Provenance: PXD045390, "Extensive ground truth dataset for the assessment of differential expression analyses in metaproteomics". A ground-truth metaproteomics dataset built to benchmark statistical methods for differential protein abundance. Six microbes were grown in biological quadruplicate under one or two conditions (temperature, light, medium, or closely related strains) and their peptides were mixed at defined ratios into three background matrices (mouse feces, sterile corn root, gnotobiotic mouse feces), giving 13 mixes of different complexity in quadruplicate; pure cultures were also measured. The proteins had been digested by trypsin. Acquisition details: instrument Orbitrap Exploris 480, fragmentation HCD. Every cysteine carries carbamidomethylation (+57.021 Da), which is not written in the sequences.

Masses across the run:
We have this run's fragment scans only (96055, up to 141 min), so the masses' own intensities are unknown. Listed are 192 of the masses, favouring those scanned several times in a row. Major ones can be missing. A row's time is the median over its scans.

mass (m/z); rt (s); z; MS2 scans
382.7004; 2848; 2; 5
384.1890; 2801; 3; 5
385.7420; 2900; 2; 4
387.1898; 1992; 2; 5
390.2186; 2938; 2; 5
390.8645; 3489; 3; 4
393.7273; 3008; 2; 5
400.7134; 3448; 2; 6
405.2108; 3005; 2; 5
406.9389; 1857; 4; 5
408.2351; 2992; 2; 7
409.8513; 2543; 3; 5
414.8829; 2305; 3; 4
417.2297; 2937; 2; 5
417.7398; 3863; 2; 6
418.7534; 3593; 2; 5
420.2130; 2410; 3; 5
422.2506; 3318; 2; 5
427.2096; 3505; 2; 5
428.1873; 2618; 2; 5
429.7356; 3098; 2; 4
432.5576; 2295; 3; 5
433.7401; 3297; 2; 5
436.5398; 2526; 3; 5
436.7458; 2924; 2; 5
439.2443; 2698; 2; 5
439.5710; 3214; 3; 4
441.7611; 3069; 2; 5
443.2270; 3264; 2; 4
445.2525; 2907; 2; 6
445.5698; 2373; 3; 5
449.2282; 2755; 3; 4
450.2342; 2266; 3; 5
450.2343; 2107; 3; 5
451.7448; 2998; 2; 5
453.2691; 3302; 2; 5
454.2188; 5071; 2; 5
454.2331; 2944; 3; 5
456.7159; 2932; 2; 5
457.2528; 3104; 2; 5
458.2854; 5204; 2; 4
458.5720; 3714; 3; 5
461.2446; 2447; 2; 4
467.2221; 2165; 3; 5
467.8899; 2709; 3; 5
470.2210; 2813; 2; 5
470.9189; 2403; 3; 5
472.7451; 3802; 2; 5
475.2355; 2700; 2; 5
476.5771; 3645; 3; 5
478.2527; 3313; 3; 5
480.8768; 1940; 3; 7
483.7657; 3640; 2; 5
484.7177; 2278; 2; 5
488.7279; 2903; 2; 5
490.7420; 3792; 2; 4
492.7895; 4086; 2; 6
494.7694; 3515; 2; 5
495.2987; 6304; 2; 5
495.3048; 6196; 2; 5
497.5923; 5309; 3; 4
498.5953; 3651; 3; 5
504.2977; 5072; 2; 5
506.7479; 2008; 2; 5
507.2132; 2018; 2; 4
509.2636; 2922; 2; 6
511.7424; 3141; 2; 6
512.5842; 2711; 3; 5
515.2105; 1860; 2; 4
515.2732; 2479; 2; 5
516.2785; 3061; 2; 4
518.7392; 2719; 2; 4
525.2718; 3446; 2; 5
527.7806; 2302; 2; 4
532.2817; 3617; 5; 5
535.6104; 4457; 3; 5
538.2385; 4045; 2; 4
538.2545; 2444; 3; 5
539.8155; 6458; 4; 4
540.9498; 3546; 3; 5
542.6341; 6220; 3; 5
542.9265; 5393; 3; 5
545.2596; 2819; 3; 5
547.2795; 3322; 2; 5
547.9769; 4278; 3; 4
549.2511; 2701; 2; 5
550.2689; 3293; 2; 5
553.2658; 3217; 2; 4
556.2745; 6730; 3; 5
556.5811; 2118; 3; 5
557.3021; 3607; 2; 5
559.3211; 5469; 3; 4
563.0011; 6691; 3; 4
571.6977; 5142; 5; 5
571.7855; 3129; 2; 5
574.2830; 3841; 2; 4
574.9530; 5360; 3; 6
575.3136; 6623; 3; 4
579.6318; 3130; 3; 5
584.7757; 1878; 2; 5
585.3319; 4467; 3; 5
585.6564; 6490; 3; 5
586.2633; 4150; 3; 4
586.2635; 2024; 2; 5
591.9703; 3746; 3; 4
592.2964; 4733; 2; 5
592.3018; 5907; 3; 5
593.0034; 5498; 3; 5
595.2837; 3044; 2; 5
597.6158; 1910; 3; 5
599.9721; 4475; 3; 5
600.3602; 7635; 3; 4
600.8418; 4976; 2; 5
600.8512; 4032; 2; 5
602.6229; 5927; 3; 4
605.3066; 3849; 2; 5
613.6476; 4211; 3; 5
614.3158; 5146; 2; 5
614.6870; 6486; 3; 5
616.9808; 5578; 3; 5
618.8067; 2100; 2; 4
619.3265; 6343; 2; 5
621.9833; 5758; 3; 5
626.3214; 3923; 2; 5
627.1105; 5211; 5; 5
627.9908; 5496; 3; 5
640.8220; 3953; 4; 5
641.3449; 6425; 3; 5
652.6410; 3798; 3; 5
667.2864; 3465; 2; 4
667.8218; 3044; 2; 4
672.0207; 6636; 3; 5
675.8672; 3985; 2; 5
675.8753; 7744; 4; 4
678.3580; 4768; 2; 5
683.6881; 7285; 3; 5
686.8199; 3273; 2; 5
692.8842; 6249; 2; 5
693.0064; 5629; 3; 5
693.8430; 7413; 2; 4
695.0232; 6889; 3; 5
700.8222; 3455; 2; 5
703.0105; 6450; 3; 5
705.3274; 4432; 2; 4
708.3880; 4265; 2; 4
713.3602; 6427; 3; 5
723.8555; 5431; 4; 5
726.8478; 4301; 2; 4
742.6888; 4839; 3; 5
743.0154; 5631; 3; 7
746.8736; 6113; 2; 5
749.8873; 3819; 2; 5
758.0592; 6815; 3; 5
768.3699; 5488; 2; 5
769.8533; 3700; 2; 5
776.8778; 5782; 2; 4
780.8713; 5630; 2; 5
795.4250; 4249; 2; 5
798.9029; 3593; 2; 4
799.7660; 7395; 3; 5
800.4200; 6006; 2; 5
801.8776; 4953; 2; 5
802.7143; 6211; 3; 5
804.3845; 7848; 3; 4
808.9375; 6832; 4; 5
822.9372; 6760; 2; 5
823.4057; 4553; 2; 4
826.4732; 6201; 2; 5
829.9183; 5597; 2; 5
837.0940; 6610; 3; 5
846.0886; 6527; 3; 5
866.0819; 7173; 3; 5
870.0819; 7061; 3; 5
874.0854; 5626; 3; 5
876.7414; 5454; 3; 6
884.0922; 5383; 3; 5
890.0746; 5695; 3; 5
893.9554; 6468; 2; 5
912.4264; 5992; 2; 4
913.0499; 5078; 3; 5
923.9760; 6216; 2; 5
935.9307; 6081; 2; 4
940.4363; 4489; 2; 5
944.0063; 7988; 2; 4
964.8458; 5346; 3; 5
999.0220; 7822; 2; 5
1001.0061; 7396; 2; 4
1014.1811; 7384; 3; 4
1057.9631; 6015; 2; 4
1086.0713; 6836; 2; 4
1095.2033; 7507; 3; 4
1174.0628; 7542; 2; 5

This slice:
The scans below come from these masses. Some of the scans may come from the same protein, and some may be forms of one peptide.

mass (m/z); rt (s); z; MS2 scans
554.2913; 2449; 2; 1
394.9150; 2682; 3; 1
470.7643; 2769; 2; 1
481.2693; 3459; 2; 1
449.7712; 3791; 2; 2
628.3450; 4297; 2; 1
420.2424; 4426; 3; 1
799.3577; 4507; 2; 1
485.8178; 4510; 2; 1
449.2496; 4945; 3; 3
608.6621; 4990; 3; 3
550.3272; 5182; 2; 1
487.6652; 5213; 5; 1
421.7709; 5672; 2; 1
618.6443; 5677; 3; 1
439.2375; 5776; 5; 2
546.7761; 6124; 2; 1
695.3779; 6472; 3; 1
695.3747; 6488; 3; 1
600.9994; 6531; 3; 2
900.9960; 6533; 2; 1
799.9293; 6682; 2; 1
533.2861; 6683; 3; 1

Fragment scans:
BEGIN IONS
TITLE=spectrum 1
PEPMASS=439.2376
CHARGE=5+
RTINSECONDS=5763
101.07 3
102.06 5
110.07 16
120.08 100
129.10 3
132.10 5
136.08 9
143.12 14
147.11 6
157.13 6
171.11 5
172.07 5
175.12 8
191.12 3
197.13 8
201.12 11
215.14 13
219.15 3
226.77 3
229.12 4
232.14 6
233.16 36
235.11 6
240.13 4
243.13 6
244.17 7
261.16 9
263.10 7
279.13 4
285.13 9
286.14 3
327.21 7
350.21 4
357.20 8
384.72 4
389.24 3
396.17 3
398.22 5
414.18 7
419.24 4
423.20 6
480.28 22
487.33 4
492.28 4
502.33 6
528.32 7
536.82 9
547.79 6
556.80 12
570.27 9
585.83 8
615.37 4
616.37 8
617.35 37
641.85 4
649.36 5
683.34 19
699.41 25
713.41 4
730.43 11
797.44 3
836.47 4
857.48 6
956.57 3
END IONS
Likeliest peptide: LFHVADINGLEFHPDALKR
How sure: secure
Other candidates: -
Source protein: Bifunctional uridylyltransferase/uridylyl-removing enzyme (glnD, Q9RAE4, Rhizobium leguminosarum)
Fragment assignments: 102.06 is immonium E | 110.07 is immonium H | 120.08 is immonium F | 143.12 is int VA-CO | 171.11 is int VA | 172.07 is int NG | 175.12 is y1 | 201.12 is int DI-CO | 215.14 is int LE-CO | 229.12 is int DI | 233.16 is a2 | 243.13 is int LE | 244.17 is y4^2 | 261.16 is b2 | 285.13 is int FH | 286.14 is int VAD | 350.21 is y6^2 | 396.17 is int EFH-H2O | 398.22 is b3 | 414.18 is int EFH | 423.20 is int HVAD | 487.33 is y4 | 492.28 is y8^2 | 547.79 is y9-H2O^2 | 556.80 is y9^2 | 641.85 is y11^2 | 683.34 is b6 | 699.41 is y6 | 836.47 is y7

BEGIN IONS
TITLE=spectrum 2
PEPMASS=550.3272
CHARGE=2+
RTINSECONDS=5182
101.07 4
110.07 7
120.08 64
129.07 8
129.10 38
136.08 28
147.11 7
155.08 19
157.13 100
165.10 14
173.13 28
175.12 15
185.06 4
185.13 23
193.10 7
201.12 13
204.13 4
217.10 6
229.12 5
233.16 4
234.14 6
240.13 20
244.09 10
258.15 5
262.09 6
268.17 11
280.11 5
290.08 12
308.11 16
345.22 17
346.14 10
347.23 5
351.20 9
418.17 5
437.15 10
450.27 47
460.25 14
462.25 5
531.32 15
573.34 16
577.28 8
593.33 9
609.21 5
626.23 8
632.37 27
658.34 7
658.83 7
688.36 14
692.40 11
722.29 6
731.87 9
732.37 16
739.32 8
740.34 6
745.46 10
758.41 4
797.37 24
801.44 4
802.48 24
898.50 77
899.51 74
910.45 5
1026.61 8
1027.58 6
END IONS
Likeliest peptide: SIPGLTGVISR
How sure: probable
Other candidates: -
Source protein: Bifunctional uridylyltransferase/uridylyl-removing enzyme (glnD, Q9RAE4, Rhizobium leguminosarum)
Fragment assignments: 173.13 is a2 | 175.12 is y1 | 201.12 is b2 | 450.27 is y9^2 | 531.32 is y5 | 632.37 is y6 | 745.46 is y7 | 802.48 is y8
Likely also present: DNGMHALIGYDDLSK [z=3] - 147.11 is y1 | 234.14 is y2 | 347.23 is y3 | 462.25 is y4 | 577.28 is y5 | 626.23 is b6 | 739.32 is b7 | 797.37 is y7 | 910.45 is y8

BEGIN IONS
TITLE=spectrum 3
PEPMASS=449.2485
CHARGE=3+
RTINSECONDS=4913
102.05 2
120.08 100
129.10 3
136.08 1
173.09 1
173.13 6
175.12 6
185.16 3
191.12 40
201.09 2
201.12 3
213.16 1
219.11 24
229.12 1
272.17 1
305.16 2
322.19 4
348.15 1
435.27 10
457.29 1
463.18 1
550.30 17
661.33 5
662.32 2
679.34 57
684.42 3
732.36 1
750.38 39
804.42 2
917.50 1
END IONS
Likeliest peptide: TVDILSEIDKGR
How sure: favoured
Other candidates: -
Source protein: Bifunctional uridylyltransferase/uridylyl-removing enzyme (glnD, Q9RAE4, Rhizobium leguminosarum), if the peptide is right
Fragment assignments: 102.05 is immonium E | 173.13 is a2 | 175.12 is y1 | 201.12 is b2 | 804.42 is y7 | 917.50 is y8
Likely also present: FAEDLFR [z=2] - 219.11 is b2 | 322.19 is y2 | 348.15 is b3 | 435.27 is y3 | 463.18 is b4 | 550.30 is y4 | 679.34 is y5 | 750.38 is y6

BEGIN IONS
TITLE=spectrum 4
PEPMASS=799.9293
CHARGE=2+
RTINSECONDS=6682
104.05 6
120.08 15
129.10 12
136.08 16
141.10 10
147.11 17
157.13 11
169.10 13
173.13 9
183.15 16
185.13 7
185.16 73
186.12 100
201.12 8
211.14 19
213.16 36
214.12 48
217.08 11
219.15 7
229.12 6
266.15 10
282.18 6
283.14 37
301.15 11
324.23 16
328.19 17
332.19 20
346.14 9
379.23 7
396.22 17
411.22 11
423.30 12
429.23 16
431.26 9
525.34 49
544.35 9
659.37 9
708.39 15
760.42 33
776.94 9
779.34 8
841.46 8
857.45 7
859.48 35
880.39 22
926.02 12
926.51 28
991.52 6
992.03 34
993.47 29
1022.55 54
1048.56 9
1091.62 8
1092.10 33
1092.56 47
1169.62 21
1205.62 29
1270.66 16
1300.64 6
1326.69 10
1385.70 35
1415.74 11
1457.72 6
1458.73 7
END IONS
Likeliest peptide: VIDTFYVTDLVGQK with an M+1 precursor
How sure: secure
Other candidates: -
Source protein: Bifunctional uridylyltransferase/uridylyl-removing enzyme (glnD, Q9RAE4, Rhizobium leguminosarum)
Fragment assignments: 120.08 is immonium F | 129.10 is y1-H2O | 136.08 is immonium Y | 147.11 is y1 | 185.16 is a2 | 213.16 is b2 | 328.19 is b3 | 332.19 is y3 | 411.22 is b4-H2O | 429.23 is b4 | 431.26 is y4 | 544.35 is y5 | 659.37 is y6 | 760.42 is y7 | 859.48 is y8 | 1022.55 is y9 | 1169.62 is y10 | 1270.66 is y11 | 1385.70 is y12

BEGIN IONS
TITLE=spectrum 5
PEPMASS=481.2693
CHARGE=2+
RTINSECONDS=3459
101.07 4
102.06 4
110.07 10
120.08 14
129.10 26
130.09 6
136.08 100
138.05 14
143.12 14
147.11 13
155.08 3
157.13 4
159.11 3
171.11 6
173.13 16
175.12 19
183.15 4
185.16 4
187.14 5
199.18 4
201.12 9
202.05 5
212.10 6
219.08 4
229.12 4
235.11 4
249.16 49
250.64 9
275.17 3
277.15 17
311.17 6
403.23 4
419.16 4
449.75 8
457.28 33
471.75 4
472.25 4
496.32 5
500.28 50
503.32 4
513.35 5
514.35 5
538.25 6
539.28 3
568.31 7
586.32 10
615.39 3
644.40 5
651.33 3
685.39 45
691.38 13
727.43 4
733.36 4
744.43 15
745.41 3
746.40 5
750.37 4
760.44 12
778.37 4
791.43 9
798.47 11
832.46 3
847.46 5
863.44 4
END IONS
Likeliest peptide: YLVEPNVK
How sure: secure
Other candidates: -
Source protein: Bifunctional uridylyltransferase/uridylyl-removing enzyme (glnD, Q9RAE4, Rhizobium leguminosarum)
Fragment assignments: 102.06 is immonium E | 129.10 is y1-H2O | 130.09 is y1-NH3 | 136.08 is immonium Y | 147.11 is y1 | 201.12 is int VE-CO | 212.10 is int PN | 229.12 is int VE | 249.16 is a2 | 277.15 is b2 | 311.17 is int PNV | 457.28 is y4 | 568.31 is y5-H2O | 586.32 is y5 | 685.39 is y6 | 798.47 is y7
Likely also present: VKDSFNSYPLDR [z=3] - 175.12 is y1 | 403.23 is y3 | 500.28 is y4 | 750.37 is y6 | 778.37 is b7

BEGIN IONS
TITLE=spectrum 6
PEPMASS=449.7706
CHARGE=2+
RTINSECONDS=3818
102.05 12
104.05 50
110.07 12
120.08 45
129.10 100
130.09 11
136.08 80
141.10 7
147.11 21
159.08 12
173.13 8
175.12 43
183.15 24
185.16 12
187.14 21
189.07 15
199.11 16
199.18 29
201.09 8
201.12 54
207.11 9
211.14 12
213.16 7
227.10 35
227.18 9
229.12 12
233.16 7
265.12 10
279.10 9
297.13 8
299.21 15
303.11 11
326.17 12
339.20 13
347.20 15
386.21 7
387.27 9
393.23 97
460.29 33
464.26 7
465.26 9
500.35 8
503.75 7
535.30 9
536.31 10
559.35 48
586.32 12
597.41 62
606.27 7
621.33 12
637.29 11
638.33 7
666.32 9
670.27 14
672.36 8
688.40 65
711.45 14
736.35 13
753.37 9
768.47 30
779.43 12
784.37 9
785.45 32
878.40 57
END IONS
Likeliest peptide: LPEVIATR
How sure: secure
Other candidates: -
Source protein: Bifunctional uridylyltransferase/uridylyl-removing enzyme (glnD, Q9RAE4, Rhizobium leguminosarum)
Fragment assignments: 102.05 is immonium E | 175.12 is y1 | 183.15 is a2 | 211.14 is b2 | 326.17 is int PEV | 347.20 is y3 | 393.23 is y7^2 | 460.29 is y4 | 559.35 is y5 | 688.40 is y6 | 785.45 is y7
Likely also present: MGNPILVR [z=2] - 189.07 is b2 | 303.11 is b3 | 387.27 is y3 | 500.35 is y4 | 597.41 is y5 | 711.45 is y6 | 768.47 is y7

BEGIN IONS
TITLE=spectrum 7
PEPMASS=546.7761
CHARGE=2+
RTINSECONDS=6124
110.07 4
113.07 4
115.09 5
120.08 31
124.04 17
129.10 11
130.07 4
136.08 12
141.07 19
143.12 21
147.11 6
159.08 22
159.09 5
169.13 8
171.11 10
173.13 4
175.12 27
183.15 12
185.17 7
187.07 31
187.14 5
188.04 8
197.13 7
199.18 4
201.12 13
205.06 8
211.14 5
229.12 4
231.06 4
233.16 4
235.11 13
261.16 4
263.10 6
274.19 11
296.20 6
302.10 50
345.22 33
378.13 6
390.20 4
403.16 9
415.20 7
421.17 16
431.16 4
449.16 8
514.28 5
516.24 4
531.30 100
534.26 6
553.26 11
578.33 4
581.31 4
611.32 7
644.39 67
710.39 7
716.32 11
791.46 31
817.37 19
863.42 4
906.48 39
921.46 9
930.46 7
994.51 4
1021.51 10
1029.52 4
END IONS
Likeliest peptide: ADDFLWAVR
How sure: secure
Other candidates: -
Source protein: Bifunctional uridylyltransferase/uridylyl-removing enzyme (glnD, Q9RAE4, Rhizobium leguminosarum)
Fragment assignments: 120.08 is immonium F | 143.12 is int AV-CO | 159.08 is a2 | 159.09 is immonium W | 171.11 is int AV | 175.12 is y1 | 187.07 is b2 | 231.06 is int DD | 233.16 is int FL-CO | 235.11 is int DF-CO | 261.16 is int FL | 263.10 is int DF | 274.19 is y2 | 302.10 is b3 | 345.22 is y3 | 378.13 is int DDF | 421.17 is a4 | 431.16 is b4-H2O | 449.16 is b4 | 514.28 is y4-NH3 | 531.30 is y4 | 644.39 is y5 | 791.46 is y6 | 906.48 is y7 | 1021.51 is y8
Likely also present: GM(ox)PIPVVITYYQDK [z=3] - 147.11 is y1 | 205.06 is b2 | 390.20 is y3 | 415.20 is b4 | 553.26 is y4 | 611.32 is b6 | 710.39 is b7 | 716.32 is y5 | 817.37 is y6 | 930.46 is y7 | 1029.52 is y8

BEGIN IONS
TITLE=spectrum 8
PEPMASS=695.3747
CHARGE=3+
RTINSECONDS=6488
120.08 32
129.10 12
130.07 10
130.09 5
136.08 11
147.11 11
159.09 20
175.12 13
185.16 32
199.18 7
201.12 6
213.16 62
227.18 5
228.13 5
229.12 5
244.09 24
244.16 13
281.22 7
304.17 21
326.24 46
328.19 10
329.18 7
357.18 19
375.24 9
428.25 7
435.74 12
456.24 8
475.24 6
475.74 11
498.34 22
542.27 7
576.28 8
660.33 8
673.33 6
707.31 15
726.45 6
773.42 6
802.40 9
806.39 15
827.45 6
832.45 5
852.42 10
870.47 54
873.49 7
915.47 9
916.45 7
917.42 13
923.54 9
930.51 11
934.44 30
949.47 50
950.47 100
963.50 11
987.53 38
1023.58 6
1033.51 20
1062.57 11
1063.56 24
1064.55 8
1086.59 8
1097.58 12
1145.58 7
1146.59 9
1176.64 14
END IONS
Likeliest peptide: LHYQPYLLSVPLEDQIR
How sure: probable
Other candidates: -
Source protein: Bifunctional uridylyltransferase/uridylyl-removing enzyme (glnD, Q9RAE4, Rhizobium leguminosarum)
Fragment assignments: 136.08 is immonium Y | 175.12 is y1 | 435.74 is y7^2 | 542.27 is b4 | 660.33 is y5 | 773.42 is y6 | 802.40 is b6 | 827.45 is y14-NH3^2 | 870.47 is y7 | 915.47 is b7 | 1097.58 is b9-H2O
Likely also present: GDALVQVMGDWAK [z=2] - 147.11 is y1 | 244.09 is b3 | 357.18 is b4 | 456.24 is b5 | 576.28 is y5 | 806.39 is y7 | 934.44 is y8 | 1033.51 is y9 | 1146.59 is y10

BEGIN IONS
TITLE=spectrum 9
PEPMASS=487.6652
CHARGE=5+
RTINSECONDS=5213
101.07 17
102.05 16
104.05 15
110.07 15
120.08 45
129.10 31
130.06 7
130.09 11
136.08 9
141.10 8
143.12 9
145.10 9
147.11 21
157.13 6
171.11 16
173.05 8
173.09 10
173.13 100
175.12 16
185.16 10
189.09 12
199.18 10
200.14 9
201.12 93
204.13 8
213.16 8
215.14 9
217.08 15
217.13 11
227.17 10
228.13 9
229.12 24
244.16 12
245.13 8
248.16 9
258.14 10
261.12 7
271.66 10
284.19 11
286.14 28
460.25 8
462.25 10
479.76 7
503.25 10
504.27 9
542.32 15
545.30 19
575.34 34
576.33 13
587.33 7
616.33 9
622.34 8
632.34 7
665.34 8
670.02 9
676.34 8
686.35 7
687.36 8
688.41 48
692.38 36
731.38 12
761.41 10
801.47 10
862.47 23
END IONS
Likeliest peptide: TVDILSEIDKGRAEDLHPLANK
How sure: uncertain
Other candidates: -
Source protein: Bifunctional uridylyltransferase/uridylyl-removing enzyme (glnD, Q9RAE4, Rhizobium leguminosarum), if the peptide is right
Fragment assignments: 102.05 is immonium E | 110.07 is immonium H | 129.10 is y1-H2O | 130.09 is y1-NH3 | 147.11 is y1 | 173.13 is a2 | 201.12 is b2 | 271.66 is y5^2 | 542.32 is b5 | 632.34 is y11^2

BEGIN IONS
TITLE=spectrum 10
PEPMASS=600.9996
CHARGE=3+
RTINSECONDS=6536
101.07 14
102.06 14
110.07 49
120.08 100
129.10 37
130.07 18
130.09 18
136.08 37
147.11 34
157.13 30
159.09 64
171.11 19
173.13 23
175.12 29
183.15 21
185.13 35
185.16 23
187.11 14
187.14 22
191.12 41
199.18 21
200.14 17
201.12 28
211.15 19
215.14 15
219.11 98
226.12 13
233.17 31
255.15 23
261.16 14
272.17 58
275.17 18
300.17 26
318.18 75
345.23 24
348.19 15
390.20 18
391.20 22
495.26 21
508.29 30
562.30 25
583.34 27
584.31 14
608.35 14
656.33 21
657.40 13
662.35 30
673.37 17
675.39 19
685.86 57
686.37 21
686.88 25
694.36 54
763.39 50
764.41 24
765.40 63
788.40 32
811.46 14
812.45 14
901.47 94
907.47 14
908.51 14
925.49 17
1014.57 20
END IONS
Likeliest peptide: AFVIPPSVNITNSLSNK
How sure: secure
Other candidates: -
Source protein: Bifunctional uridylyltransferase/uridylyl-removing enzyme (glnD, Q9RAE4, Rhizobium leguminosarum)
Fragment assignments: 120.08 is immonium F | 129.10 is y1-H2O | 130.09 is y1-NH3 | 147.11 is y1 | 191.12 is a2 | 219.11 is b2 | 261.16 is y2 | 300.17 is b3-H2O | 318.18 is b3 | 348.19 is y3 | 495.26 is int PPSVN | 662.35 is y6 | 685.86 is y13^2 | 763.39 is y7 | 811.46 is b8

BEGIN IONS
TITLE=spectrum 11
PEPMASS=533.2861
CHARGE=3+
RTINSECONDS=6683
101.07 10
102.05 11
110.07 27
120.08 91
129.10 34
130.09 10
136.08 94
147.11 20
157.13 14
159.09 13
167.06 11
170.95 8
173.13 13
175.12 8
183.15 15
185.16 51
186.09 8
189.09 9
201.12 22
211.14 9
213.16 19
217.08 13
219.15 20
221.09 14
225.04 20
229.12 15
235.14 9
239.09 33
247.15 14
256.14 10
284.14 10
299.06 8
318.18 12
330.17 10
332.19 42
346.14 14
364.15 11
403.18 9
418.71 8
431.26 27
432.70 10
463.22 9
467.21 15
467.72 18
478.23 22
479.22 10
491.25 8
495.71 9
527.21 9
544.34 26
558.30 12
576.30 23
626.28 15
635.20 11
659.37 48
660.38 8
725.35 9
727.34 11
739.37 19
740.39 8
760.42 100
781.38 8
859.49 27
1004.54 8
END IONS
Likeliest peptide: VIDTFYVTDLVGQK
How sure: secure
Other candidates: -
Source protein: Bifunctional uridylyltransferase/uridylyl-removing enzyme (glnD, Q9RAE4, Rhizobium leguminosarum)
Fragment assignments: 101.07 is immonium Q | 120.08 is immonium F | 129.10 is y1-H2O | 130.09 is y1-NH3 | 136.08 is immonium Y | 147.11 is y1 | 173.13 is int VT-CO | 185.16 is a2 | 186.09 is int GQ | 189.09 is int DT-CO | 201.12 is int VT | 213.16 is b2 | 217.08 is int DT | 229.12 is int ID | 330.17 is int IDT | 332.19 is y3 | 346.14 is int DTF-H2O | 364.15 is int DTF | 431.26 is y4 | 527.21 is int DTFY | 544.34 is y5 | 558.30 is b5-H2O | 576.30 is b5 | 659.37 is y6 | 739.37 is b6 | 760.42 is y7 | 859.49 is y8 | 1004.54 is y9-H2O

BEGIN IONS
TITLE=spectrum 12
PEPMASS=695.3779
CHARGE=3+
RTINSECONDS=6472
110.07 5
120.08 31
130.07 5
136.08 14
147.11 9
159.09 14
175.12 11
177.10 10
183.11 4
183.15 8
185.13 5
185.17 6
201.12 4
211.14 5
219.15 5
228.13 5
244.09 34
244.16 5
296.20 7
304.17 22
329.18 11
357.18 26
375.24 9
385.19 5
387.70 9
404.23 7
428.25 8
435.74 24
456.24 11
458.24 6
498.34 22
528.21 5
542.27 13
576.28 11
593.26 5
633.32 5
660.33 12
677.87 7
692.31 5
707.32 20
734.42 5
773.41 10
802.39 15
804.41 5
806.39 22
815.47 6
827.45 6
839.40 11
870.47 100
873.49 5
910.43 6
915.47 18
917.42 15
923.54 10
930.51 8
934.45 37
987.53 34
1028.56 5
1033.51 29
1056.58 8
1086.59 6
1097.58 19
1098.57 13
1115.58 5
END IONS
Same precursor as scan 8 and at about the same time. Recurring here: scan 8's b4, b6, b7, y1, y5, y6, y7 and y7^2.
Likeliest peptide: LHYQPYLLSVPLEDQIR
How sure: secure
Other candidates: -
Source protein: Bifunctional uridylyltransferase/uridylyl-removing enzyme (glnD, Q9RAE4, Rhizobium leguminosarum)
Fragment assignments: 110.07 is immonium H | 136.08 is immonium Y | 175.12 is y1 | 435.74 is y7^2 | 458.24 is b7^2 | 542.27 is b4 | 660.33 is y5 | 773.41 is y6 | 802.39 is b6 | 827.45 is y14-NH3^2 | 870.47 is y7 | 915.47 is b7 | 1028.56 is b8 | 1056.58 is y9 | 1097.58 is b9-H2O | 1098.57 is b9-NH3 | 1115.58 is b9
Likely also present: GDALVQVMGDWAK [z=2] - 147.11 is y1 | 244.09 is b3 | 357.18 is b4 | 404.23 is y3 | 456.24 is b5 | 576.28 is y5 | 707.32 is y6 | 806.39 is y7 | 934.45 is y8 | 1033.51 is y9

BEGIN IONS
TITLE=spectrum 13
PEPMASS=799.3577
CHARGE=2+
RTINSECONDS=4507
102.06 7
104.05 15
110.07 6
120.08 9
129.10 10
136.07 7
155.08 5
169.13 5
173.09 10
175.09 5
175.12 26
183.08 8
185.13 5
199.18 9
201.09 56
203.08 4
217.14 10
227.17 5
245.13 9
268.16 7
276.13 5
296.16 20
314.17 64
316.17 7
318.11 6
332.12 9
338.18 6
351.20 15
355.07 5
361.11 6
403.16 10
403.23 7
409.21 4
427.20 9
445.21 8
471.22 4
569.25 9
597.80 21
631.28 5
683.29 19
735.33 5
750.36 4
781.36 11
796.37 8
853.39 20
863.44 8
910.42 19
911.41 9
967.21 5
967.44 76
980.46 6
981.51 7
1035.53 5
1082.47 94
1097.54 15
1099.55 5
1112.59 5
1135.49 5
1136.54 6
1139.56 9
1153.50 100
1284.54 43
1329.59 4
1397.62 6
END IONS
Likeliest peptide: EALMADGGGLNCAYR
How sure: secure
Other candidates: -
Source protein: Bifunctional uridylyltransferase/uridylyl-removing enzyme (glnD, Q9RAE4, Rhizobium leguminosarum)
Fragment assignments: 102.06 is a1 | 104.05 is immonium M | 136.07 is immonium Y | 173.09 is a2 | 175.09 is int MA-CO | 175.12 is y1 | 183.08 is b2-H2O | 185.13 is int AL | 201.09 is b2 | 203.08 is int MA | 217.14 is int LM-CO | 245.13 is int LM | 296.16 is b3-H2O | 314.17 is b3 | 316.17 is int ALM | 318.11 is int MAD | 338.18 is y2 | 409.21 is y3 | 427.20 is y7^2 | 445.21 is b4 | 569.25 is y4 | 631.28 is b6 | 683.29 is y5 | 796.37 is y6 | 853.39 is y7 | 910.42 is y8 | 967.44 is y9 | 1082.47 is y10 | 1135.49 is y11-H2O | 1153.50 is y11 | 1284.54 is y12 | 1397.62 is y13

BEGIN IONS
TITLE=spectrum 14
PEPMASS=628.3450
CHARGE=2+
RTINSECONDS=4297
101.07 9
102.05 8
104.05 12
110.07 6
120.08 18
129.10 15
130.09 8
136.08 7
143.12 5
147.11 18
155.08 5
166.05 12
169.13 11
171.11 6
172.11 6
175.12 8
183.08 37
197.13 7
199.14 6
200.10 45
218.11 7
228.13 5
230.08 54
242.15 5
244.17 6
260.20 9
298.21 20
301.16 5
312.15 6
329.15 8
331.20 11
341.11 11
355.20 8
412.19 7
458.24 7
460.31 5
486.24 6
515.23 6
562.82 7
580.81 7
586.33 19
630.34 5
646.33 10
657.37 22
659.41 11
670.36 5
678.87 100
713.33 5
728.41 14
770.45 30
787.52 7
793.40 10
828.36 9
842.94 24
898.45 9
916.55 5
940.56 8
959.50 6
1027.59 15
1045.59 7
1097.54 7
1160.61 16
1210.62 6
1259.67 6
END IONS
Likeliest peptide: MPSGIIAPAATAR
How sure: secure
Other candidates: -
Source protein: Bifunctional uridylyltransferase/uridylyl-removing enzyme (glnD, Q9RAE4, Rhizobium leguminosarum)
Fragment assignments: 104.05 is immonium M | 175.12 is y1 | 458.24 is a5 | 486.24 is b5 | 562.82 is y12^2 | 586.33 is y6 | 657.37 is y7 | 670.36 is b7 | 770.45 is y8 | 940.56 is y10 | 1027.59 is y11

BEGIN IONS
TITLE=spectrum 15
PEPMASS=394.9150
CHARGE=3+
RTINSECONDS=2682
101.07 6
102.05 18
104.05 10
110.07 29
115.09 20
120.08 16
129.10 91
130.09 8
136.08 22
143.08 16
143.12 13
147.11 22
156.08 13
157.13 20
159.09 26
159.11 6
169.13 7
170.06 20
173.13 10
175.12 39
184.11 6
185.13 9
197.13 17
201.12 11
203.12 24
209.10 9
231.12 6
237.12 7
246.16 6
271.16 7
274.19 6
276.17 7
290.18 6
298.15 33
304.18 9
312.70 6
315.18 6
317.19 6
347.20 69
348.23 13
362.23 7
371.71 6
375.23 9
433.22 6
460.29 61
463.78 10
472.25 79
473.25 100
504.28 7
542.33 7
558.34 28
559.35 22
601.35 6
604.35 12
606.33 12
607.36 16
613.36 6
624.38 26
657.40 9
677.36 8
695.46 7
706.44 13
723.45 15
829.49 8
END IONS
Relative to scan 6, this peptide measures about 284.20 Da heavier. The peaks in common include that scan's y1, y3, y4 and y5.
Likeliest peptide: KRLPEVIATR
How sure: secure
Other candidates: -
Source protein: Bifunctional uridylyltransferase/uridylyl-removing enzyme (glnD, Q9RAE4, Rhizobium leguminosarum)
Fragment assignments: 102.05 is immonium E | 175.12 is y1 | 276.17 is y2 | 304.18 is b5-NH3^2 | 312.70 is b5^2 | 347.20 is y3 | 362.23 is b6^2 | 460.29 is y4 | 542.33 is y5-NH3 | 559.35 is y5 | 607.36 is b5-NH3 | 624.38 is b5 | 695.46 is a6 | 723.45 is b6

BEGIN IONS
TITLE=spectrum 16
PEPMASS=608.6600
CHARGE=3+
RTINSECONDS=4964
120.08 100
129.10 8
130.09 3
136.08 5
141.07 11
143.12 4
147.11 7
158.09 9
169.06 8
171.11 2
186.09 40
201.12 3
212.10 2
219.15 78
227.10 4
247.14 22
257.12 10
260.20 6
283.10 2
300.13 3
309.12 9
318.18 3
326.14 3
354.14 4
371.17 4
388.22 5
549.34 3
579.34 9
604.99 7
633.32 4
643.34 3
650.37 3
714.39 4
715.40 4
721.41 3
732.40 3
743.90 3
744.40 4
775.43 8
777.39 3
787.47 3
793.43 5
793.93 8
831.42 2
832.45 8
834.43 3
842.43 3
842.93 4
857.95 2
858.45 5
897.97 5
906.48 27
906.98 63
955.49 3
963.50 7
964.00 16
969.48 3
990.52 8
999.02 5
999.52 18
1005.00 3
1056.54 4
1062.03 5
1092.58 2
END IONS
Likeliest peptide: FDKEIVTGTGPEFIAAK with an M+1 precursor
How sure: probable
Other candidates: -
Source protein: Bifunctional uridylyltransferase/uridylyl-removing enzyme (glnD, Q9RAE4, Rhizobium leguminosarum)
Fragment assignments: 120.08 is immonium F | 129.10 is y1-H2O | 130.09 is y1-NH3 | 147.11 is y1 | 201.12 is y2-NH3 | 388.22 is y7^2 | 549.34 is y5 | 633.32 is b5 | 732.40 is b6 | 775.43 is y7 | 990.52 is y10

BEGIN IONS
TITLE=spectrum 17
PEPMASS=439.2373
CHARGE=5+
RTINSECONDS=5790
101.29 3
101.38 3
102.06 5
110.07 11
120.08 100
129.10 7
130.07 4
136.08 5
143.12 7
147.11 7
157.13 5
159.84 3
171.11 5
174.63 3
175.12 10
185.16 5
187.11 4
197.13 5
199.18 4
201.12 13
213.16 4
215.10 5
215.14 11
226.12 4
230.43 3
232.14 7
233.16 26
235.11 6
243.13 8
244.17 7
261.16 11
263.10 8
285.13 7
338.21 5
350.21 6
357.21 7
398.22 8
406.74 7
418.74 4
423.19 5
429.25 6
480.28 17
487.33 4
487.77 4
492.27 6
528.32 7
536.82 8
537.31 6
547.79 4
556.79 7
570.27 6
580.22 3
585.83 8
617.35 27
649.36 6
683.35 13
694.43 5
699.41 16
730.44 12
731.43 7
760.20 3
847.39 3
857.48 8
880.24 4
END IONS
The same precursor as scan 1 and at about the same time. The peaks in common include scan 1's b6, y1, y4, y4^2, y6, y6^2, y8^2 and y9^2.
Likeliest peptide: LFHVADINGLEFHPDALKR
How sure: secure
Other candidates: -
Source protein: Bifunctional uridylyltransferase/uridylyl-removing enzyme (glnD, Q9RAE4, Rhizobium leguminosarum)
Fragment assignments: 102.06 is immonium E | 110.07 is immonium H | 120.08 is immonium F | 143.12 is int VA-CO | 171.11 is int VA | 175.12 is y1 | 215.14 is int LE-CO | 233.16 is a2 | 243.13 is int LE | 244.17 is y4^2 | 261.16 is b2 | 285.13 is int FH | 350.21 is y6^2 | 398.22 is b3 | 418.74 is y7^2 | 487.33 is y4 | 492.27 is y8^2 | 547.79 is y9-H2O^2 | 556.79 is y9^2 | 683.35 is b6 | 699.41 is y6

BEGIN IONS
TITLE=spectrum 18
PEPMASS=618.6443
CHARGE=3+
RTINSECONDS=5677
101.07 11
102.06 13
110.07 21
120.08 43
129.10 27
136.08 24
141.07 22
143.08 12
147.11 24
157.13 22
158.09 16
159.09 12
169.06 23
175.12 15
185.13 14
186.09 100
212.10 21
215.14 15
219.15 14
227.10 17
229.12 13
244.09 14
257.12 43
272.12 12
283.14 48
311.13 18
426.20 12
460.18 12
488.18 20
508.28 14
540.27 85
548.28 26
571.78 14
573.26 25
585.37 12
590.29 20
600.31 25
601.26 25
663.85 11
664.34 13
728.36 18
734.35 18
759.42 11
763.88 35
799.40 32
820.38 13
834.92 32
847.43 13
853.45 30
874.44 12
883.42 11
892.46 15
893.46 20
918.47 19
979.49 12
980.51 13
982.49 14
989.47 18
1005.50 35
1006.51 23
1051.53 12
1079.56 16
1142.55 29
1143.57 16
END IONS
Likeliest peptide: ANAAAEALHSALADWSQK
How sure: secure
Other candidates: -
Source protein: Bifunctional uridylyltransferase/uridylyl-removing enzyme (glnD, Q9RAE4, Rhizobium leguminosarum)
Fragment assignments: 101.07 is immonium Q | 102.06 is immonium E | 110.07 is immonium H | 129.10 is y1-H2O | 143.08 is int AA | 147.11 is y1 | 157.13 is int AL-CO | 158.09 is a2 | 159.09 is immonium W | 169.06 is b2-NH3 | 185.13 is int AL | 186.09 is b2 | 257.12 is b3 | 272.12 is int AAE | 311.13 is b4-NH3 | 460.18 is int ADWS | 548.28 is y4 | 571.78 is y10^2 | 663.85 is y12^2 | 664.34 is y12^2 iso1 | 728.36 is y13^2 | 734.35 is y6 | 763.88 is y14^2 | 799.40 is y15^2 | 834.92 is y16^2 | 847.43 is y7 | 883.42 is y17-NH3^2 | 918.47 is y8 | 1005.50 is y9 | 1142.55 is y10

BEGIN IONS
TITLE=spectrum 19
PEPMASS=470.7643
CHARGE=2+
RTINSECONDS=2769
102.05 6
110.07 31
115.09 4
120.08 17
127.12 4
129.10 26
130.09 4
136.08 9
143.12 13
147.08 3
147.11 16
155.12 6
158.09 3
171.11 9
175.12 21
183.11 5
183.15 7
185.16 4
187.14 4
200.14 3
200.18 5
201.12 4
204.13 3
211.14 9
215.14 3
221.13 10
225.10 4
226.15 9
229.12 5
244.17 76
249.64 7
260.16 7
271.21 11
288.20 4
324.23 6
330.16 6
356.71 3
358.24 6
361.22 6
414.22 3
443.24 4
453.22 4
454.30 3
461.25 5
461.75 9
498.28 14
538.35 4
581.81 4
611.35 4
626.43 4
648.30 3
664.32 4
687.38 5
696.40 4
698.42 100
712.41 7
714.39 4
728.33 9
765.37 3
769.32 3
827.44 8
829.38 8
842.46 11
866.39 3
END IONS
Likeliest peptide: LDTIHVSR
How sure: secure
Other candidates: -
Source protein: Bifunctional uridylyltransferase/uridylyl-removing enzyme (glnD, Q9RAE4, Rhizobium leguminosarum)
Fragment assignments: 110.07 is immonium H | 158.09 is y1-NH3 | 175.12 is y1 | 201.12 is a2 | 229.12 is b2 | 249.64 is y4^2 | 330.16 is b3 | 356.71 is y6^2 | 361.22 is y3 | 414.22 is y7^2 | 498.28 is y4 | 611.35 is y5 | 712.41 is y6 | 827.44 is y7

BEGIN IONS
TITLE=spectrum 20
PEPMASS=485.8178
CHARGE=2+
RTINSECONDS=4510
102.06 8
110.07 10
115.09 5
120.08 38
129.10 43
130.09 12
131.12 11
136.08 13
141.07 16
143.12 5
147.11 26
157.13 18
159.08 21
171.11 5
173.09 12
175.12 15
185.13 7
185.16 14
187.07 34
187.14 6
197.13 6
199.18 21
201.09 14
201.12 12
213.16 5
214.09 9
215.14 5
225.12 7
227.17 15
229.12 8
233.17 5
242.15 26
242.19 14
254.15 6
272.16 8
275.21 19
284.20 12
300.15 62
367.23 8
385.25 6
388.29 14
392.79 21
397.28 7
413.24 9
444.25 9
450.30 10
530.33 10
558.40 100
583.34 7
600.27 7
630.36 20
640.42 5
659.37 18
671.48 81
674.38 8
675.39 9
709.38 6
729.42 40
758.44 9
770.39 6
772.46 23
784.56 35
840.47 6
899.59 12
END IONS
Likeliest peptide: ADLLAVLKK
How sure: secure
Other candidates: -
Source protein: Bifunctional uridylyltransferase/uridylyl-removing enzyme (glnD, Q9RAE4, Rhizobium leguminosarum)
Fragment assignments: 129.10 is y1-H2O | 130.09 is y1-NH3 | 143.12 is int AV-CO | 147.11 is y1 | 157.13 is int LA-CO | 159.08 is a2 | 171.11 is int AV | 185.13 is int LA | 185.16 is int VL-CO | 187.07 is b2 | 199.18 is int LL-CO | 201.12 is int DL-CO | 213.16 is int VL | 227.17 is int LL | 229.12 is int DL | 242.19 is int LK | 272.16 is a3 | 275.21 is y2 | 284.20 is int LAV | 300.15 is b3 | 388.29 is y3 | 392.79 is y7^2 | 413.24 is b4 | 450.30 is y8^2 | 558.40 is y5 | 583.34 is b6 | 671.48 is y6 | 784.56 is y7 | 899.59 is y8

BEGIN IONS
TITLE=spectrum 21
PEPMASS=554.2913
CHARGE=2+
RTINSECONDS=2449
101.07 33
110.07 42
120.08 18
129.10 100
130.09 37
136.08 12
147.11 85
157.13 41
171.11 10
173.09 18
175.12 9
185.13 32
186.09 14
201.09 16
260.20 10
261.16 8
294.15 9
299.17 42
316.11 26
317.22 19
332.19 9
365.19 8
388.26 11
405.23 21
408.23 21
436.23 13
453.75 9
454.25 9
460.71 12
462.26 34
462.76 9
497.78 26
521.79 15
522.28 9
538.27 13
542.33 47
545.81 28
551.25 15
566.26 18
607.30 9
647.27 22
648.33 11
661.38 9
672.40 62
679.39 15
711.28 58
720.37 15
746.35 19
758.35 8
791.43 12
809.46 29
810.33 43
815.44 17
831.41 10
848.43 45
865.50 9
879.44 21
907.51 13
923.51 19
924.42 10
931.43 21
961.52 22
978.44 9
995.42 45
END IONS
Likeliest peptide: AEDLHPLANK
How sure: secure
Other candidates: -
Source protein: Bifunctional uridylyltransferase/uridylyl-removing enzyme (glnD, Q9RAE4, Rhizobium leguminosarum)
Fragment assignments: 110.07 is immonium H | 129.10 is y1-H2O | 130.09 is y1-NH3 | 147.11 is y1 | 173.09 is a2 | 201.09 is b2 | 261.16 is y2 | 316.11 is b3 | 332.19 is y3 | 454.25 is y8^2 | 542.33 is y5 | 566.26 is b5 | 679.39 is y6 | 907.51 is y8
Likely also present: LANHGNIAGIK [z=2] - 185.13 is b2 | 260.20 is y2 | 299.17 is b3 | 317.22 is y3 | 388.26 is y4 | 436.23 is b4 | 672.40 is y7 | 809.46 is y8 | 848.43 is b9 | 923.51 is y9 | 961.52 is b10

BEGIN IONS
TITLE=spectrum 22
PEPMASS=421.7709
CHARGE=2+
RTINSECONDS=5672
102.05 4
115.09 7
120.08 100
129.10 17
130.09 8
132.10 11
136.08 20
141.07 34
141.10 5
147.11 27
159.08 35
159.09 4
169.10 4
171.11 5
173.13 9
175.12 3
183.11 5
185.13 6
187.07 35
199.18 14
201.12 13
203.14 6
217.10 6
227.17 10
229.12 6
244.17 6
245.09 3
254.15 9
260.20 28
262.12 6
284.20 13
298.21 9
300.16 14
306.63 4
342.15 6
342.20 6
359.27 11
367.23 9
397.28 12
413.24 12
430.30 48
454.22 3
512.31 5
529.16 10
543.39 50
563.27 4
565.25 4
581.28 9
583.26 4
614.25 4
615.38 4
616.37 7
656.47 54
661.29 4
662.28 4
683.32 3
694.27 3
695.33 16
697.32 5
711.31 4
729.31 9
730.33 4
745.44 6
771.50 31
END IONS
Relative to scan 20, this peptide measures about 128.09 Da lighter. Shared peaks include scan 20's b2, b3, b4 and y1. Shifted by that mass: scan 20's y3 to 260.20 (y2 here), y5 to 430.30 (y4 here), y6 to 543.39 (y5 here), y7 to 656.47 (y6 here), y8 to 771.50 (y7 here).
Likeliest peptide: ADLLAVLK
How sure: secure
Other candidates: -
Source protein: Bifunctional uridylyltransferase/uridylyl-removing enzyme (glnD, Q9RAE4, Rhizobium leguminosarum)
Fragment assignments: 129.10 is y1-H2O | 130.09 is y1-NH3 | 147.11 is y1 | 159.08 is a2 | 171.11 is int AV | 185.13 is int LA | 187.07 is b2 | 199.18 is int LL-CO | 201.12 is int DL-CO | 227.17 is int LL | 229.12 is int DL | 260.20 is y2 | 284.20 is int LAV | 298.21 is int LLA | 300.16 is b3 | 342.20 is int DLL | 359.27 is y3 | 397.28 is int LLAV | 413.24 is b4 | 430.30 is y4 | 543.39 is y5 | 656.47 is y6 | 771.50 is y7

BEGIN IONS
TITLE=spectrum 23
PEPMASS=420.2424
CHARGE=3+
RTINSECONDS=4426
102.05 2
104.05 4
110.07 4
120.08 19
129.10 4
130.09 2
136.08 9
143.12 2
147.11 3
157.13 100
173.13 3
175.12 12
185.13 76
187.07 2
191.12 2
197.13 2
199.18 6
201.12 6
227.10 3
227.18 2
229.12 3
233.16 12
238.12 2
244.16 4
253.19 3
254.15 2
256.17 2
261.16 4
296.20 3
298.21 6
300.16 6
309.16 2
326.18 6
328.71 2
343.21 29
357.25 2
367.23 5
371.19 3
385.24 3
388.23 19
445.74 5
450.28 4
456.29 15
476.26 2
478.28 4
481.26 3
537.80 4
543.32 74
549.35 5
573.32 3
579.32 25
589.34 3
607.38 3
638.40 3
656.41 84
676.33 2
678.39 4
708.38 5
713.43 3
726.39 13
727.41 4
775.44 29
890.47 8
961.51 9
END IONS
Likeliest peptide: IALADPEVFKR
How sure: secure
Other candidates: -
Source protein: Bifunctional uridylyltransferase/uridylyl-removing enzyme (glnD, Q9RAE4, Rhizobium leguminosarum)
Fragment assignments: 102.05 is immonium E | 120.08 is immonium F | 157.13 is a2 | 175.12 is y1 | 185.13 is b2 | 187.07 is int AD | 201.12 is int EV-CO | 227.10 is int PE | 229.12 is int EV | 256.17 is int ALA | 298.21 is b3 | 300.16 is int LAD | 371.19 is int ALAD | 388.23 is y6^2 | 445.74 is y7^2 | 450.28 is y3 | 481.26 is y8^2 | 537.80 is y9^2 | 549.35 is y4 | 573.32 is y10^2 | 678.39 is y5 | 775.44 is y6 | 890.47 is y7 | 961.51 is y8

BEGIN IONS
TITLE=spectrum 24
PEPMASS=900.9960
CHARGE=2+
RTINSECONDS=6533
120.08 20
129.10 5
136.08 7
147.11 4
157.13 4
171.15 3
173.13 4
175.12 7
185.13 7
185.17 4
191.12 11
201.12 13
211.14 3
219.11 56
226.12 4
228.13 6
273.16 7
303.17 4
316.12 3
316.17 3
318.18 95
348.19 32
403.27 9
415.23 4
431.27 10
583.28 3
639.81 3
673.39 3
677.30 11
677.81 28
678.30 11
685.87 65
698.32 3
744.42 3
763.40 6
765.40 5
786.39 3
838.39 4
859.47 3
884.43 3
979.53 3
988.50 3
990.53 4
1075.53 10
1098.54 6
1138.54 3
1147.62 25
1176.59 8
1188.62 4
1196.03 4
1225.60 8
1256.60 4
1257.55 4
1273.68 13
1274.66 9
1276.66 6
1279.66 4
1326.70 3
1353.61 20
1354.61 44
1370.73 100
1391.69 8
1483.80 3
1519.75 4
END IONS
The same neutral mass as scan 10, in a different charge state and at about the same time. Shared peaks include that scan's b2, b3, y1, y3, y7 and y13^2.
Likeliest peptide: AFVIPPSVNITNSLSNK
How sure: secure
Other candidates: -
Source protein: Bifunctional uridylyltransferase/uridylyl-removing enzyme (glnD, Q9RAE4, Rhizobium leguminosarum)
Fragment assignments: 120.08 is immonium F | 129.10 is y1-H2O | 147.11 is y1 | 173.13 is int SL-CO | 191.12 is a2 | 201.12 is int SL | 211.14 is int IP | 219.11 is b2 | 228.13 is int NI | 318.18 is b3 | 348.19 is y3 | 403.27 is a4 | 431.27 is b4 | 685.87 is y13^2 | 763.40 is y7 | 990.53 is y9 | 1273.68 is y12 | 1370.73 is y13 | 1483.80 is y14

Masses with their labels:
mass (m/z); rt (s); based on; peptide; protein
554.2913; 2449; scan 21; AEDLHPLANK; glnD
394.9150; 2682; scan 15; KRLPEVIATR; glnD
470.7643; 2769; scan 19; LDTIHVSR; glnD
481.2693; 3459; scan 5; YLVEPNVK; glnD
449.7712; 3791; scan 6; LPEVIATR; glnD
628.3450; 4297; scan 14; MPSGIIAPAATAR; glnD
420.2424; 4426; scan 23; IALADPEVFKR; glnD
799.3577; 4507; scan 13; EALMADGGGLNCAYR; glnD
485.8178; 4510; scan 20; ADLLAVLKK; glnD
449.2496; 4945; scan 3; TVDILSEIDKGR (uncertain); glnD, if the peptide is right
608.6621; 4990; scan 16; FDKEIVTGTGPEFIAAK with an M+1 precursor; glnD
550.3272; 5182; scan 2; SIPGLTGVISR; glnD
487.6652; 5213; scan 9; TVDILSEIDKGRAEDLHPLANK (uncertain); glnD, if the peptide is right
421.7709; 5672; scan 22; ADLLAVLK; glnD
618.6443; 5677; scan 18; ANAAAEALHSALADWSQK; glnD
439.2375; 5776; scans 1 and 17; LFHVADINGLEFHPDALKR; glnD
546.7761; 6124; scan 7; ADDFLWAVR; glnD
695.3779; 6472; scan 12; LHYQPYLLSVPLEDQIR; glnD
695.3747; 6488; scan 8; LHYQPYLLSVPLEDQIR; glnD
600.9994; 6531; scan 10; AFVIPPSVNITNSLSNK; glnD
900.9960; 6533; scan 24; AFVIPPSVNITNSLSNK; glnD
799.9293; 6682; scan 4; VIDTFYVTDLVGQK with an M+1 precursor; glnD
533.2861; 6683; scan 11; VIDTFYVTDLVGQK; glnD

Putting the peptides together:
- Scans 1, 2, 4, 5, 6, 7, 8, 10, 11, 12, 13, 14, 15, 16, 17, 18, 19, 20, 21, 22, 23 and 24: 18 peptides of Bifunctional uridylyltransferase/uridylyl-removing enzyme (glnD, Q9RAE4, Rhizobium leguminosarum). These scans cover residues 35-43, 54-68, 191-207, 223-230, 275-283, 352-362, 383-393, 401-419, 507-516, 658-675, 683-699, 768-775, 802-811, 820-836, 877-890 and 919-931 of its 944 residues. Scans 3 and 9 may belong here too.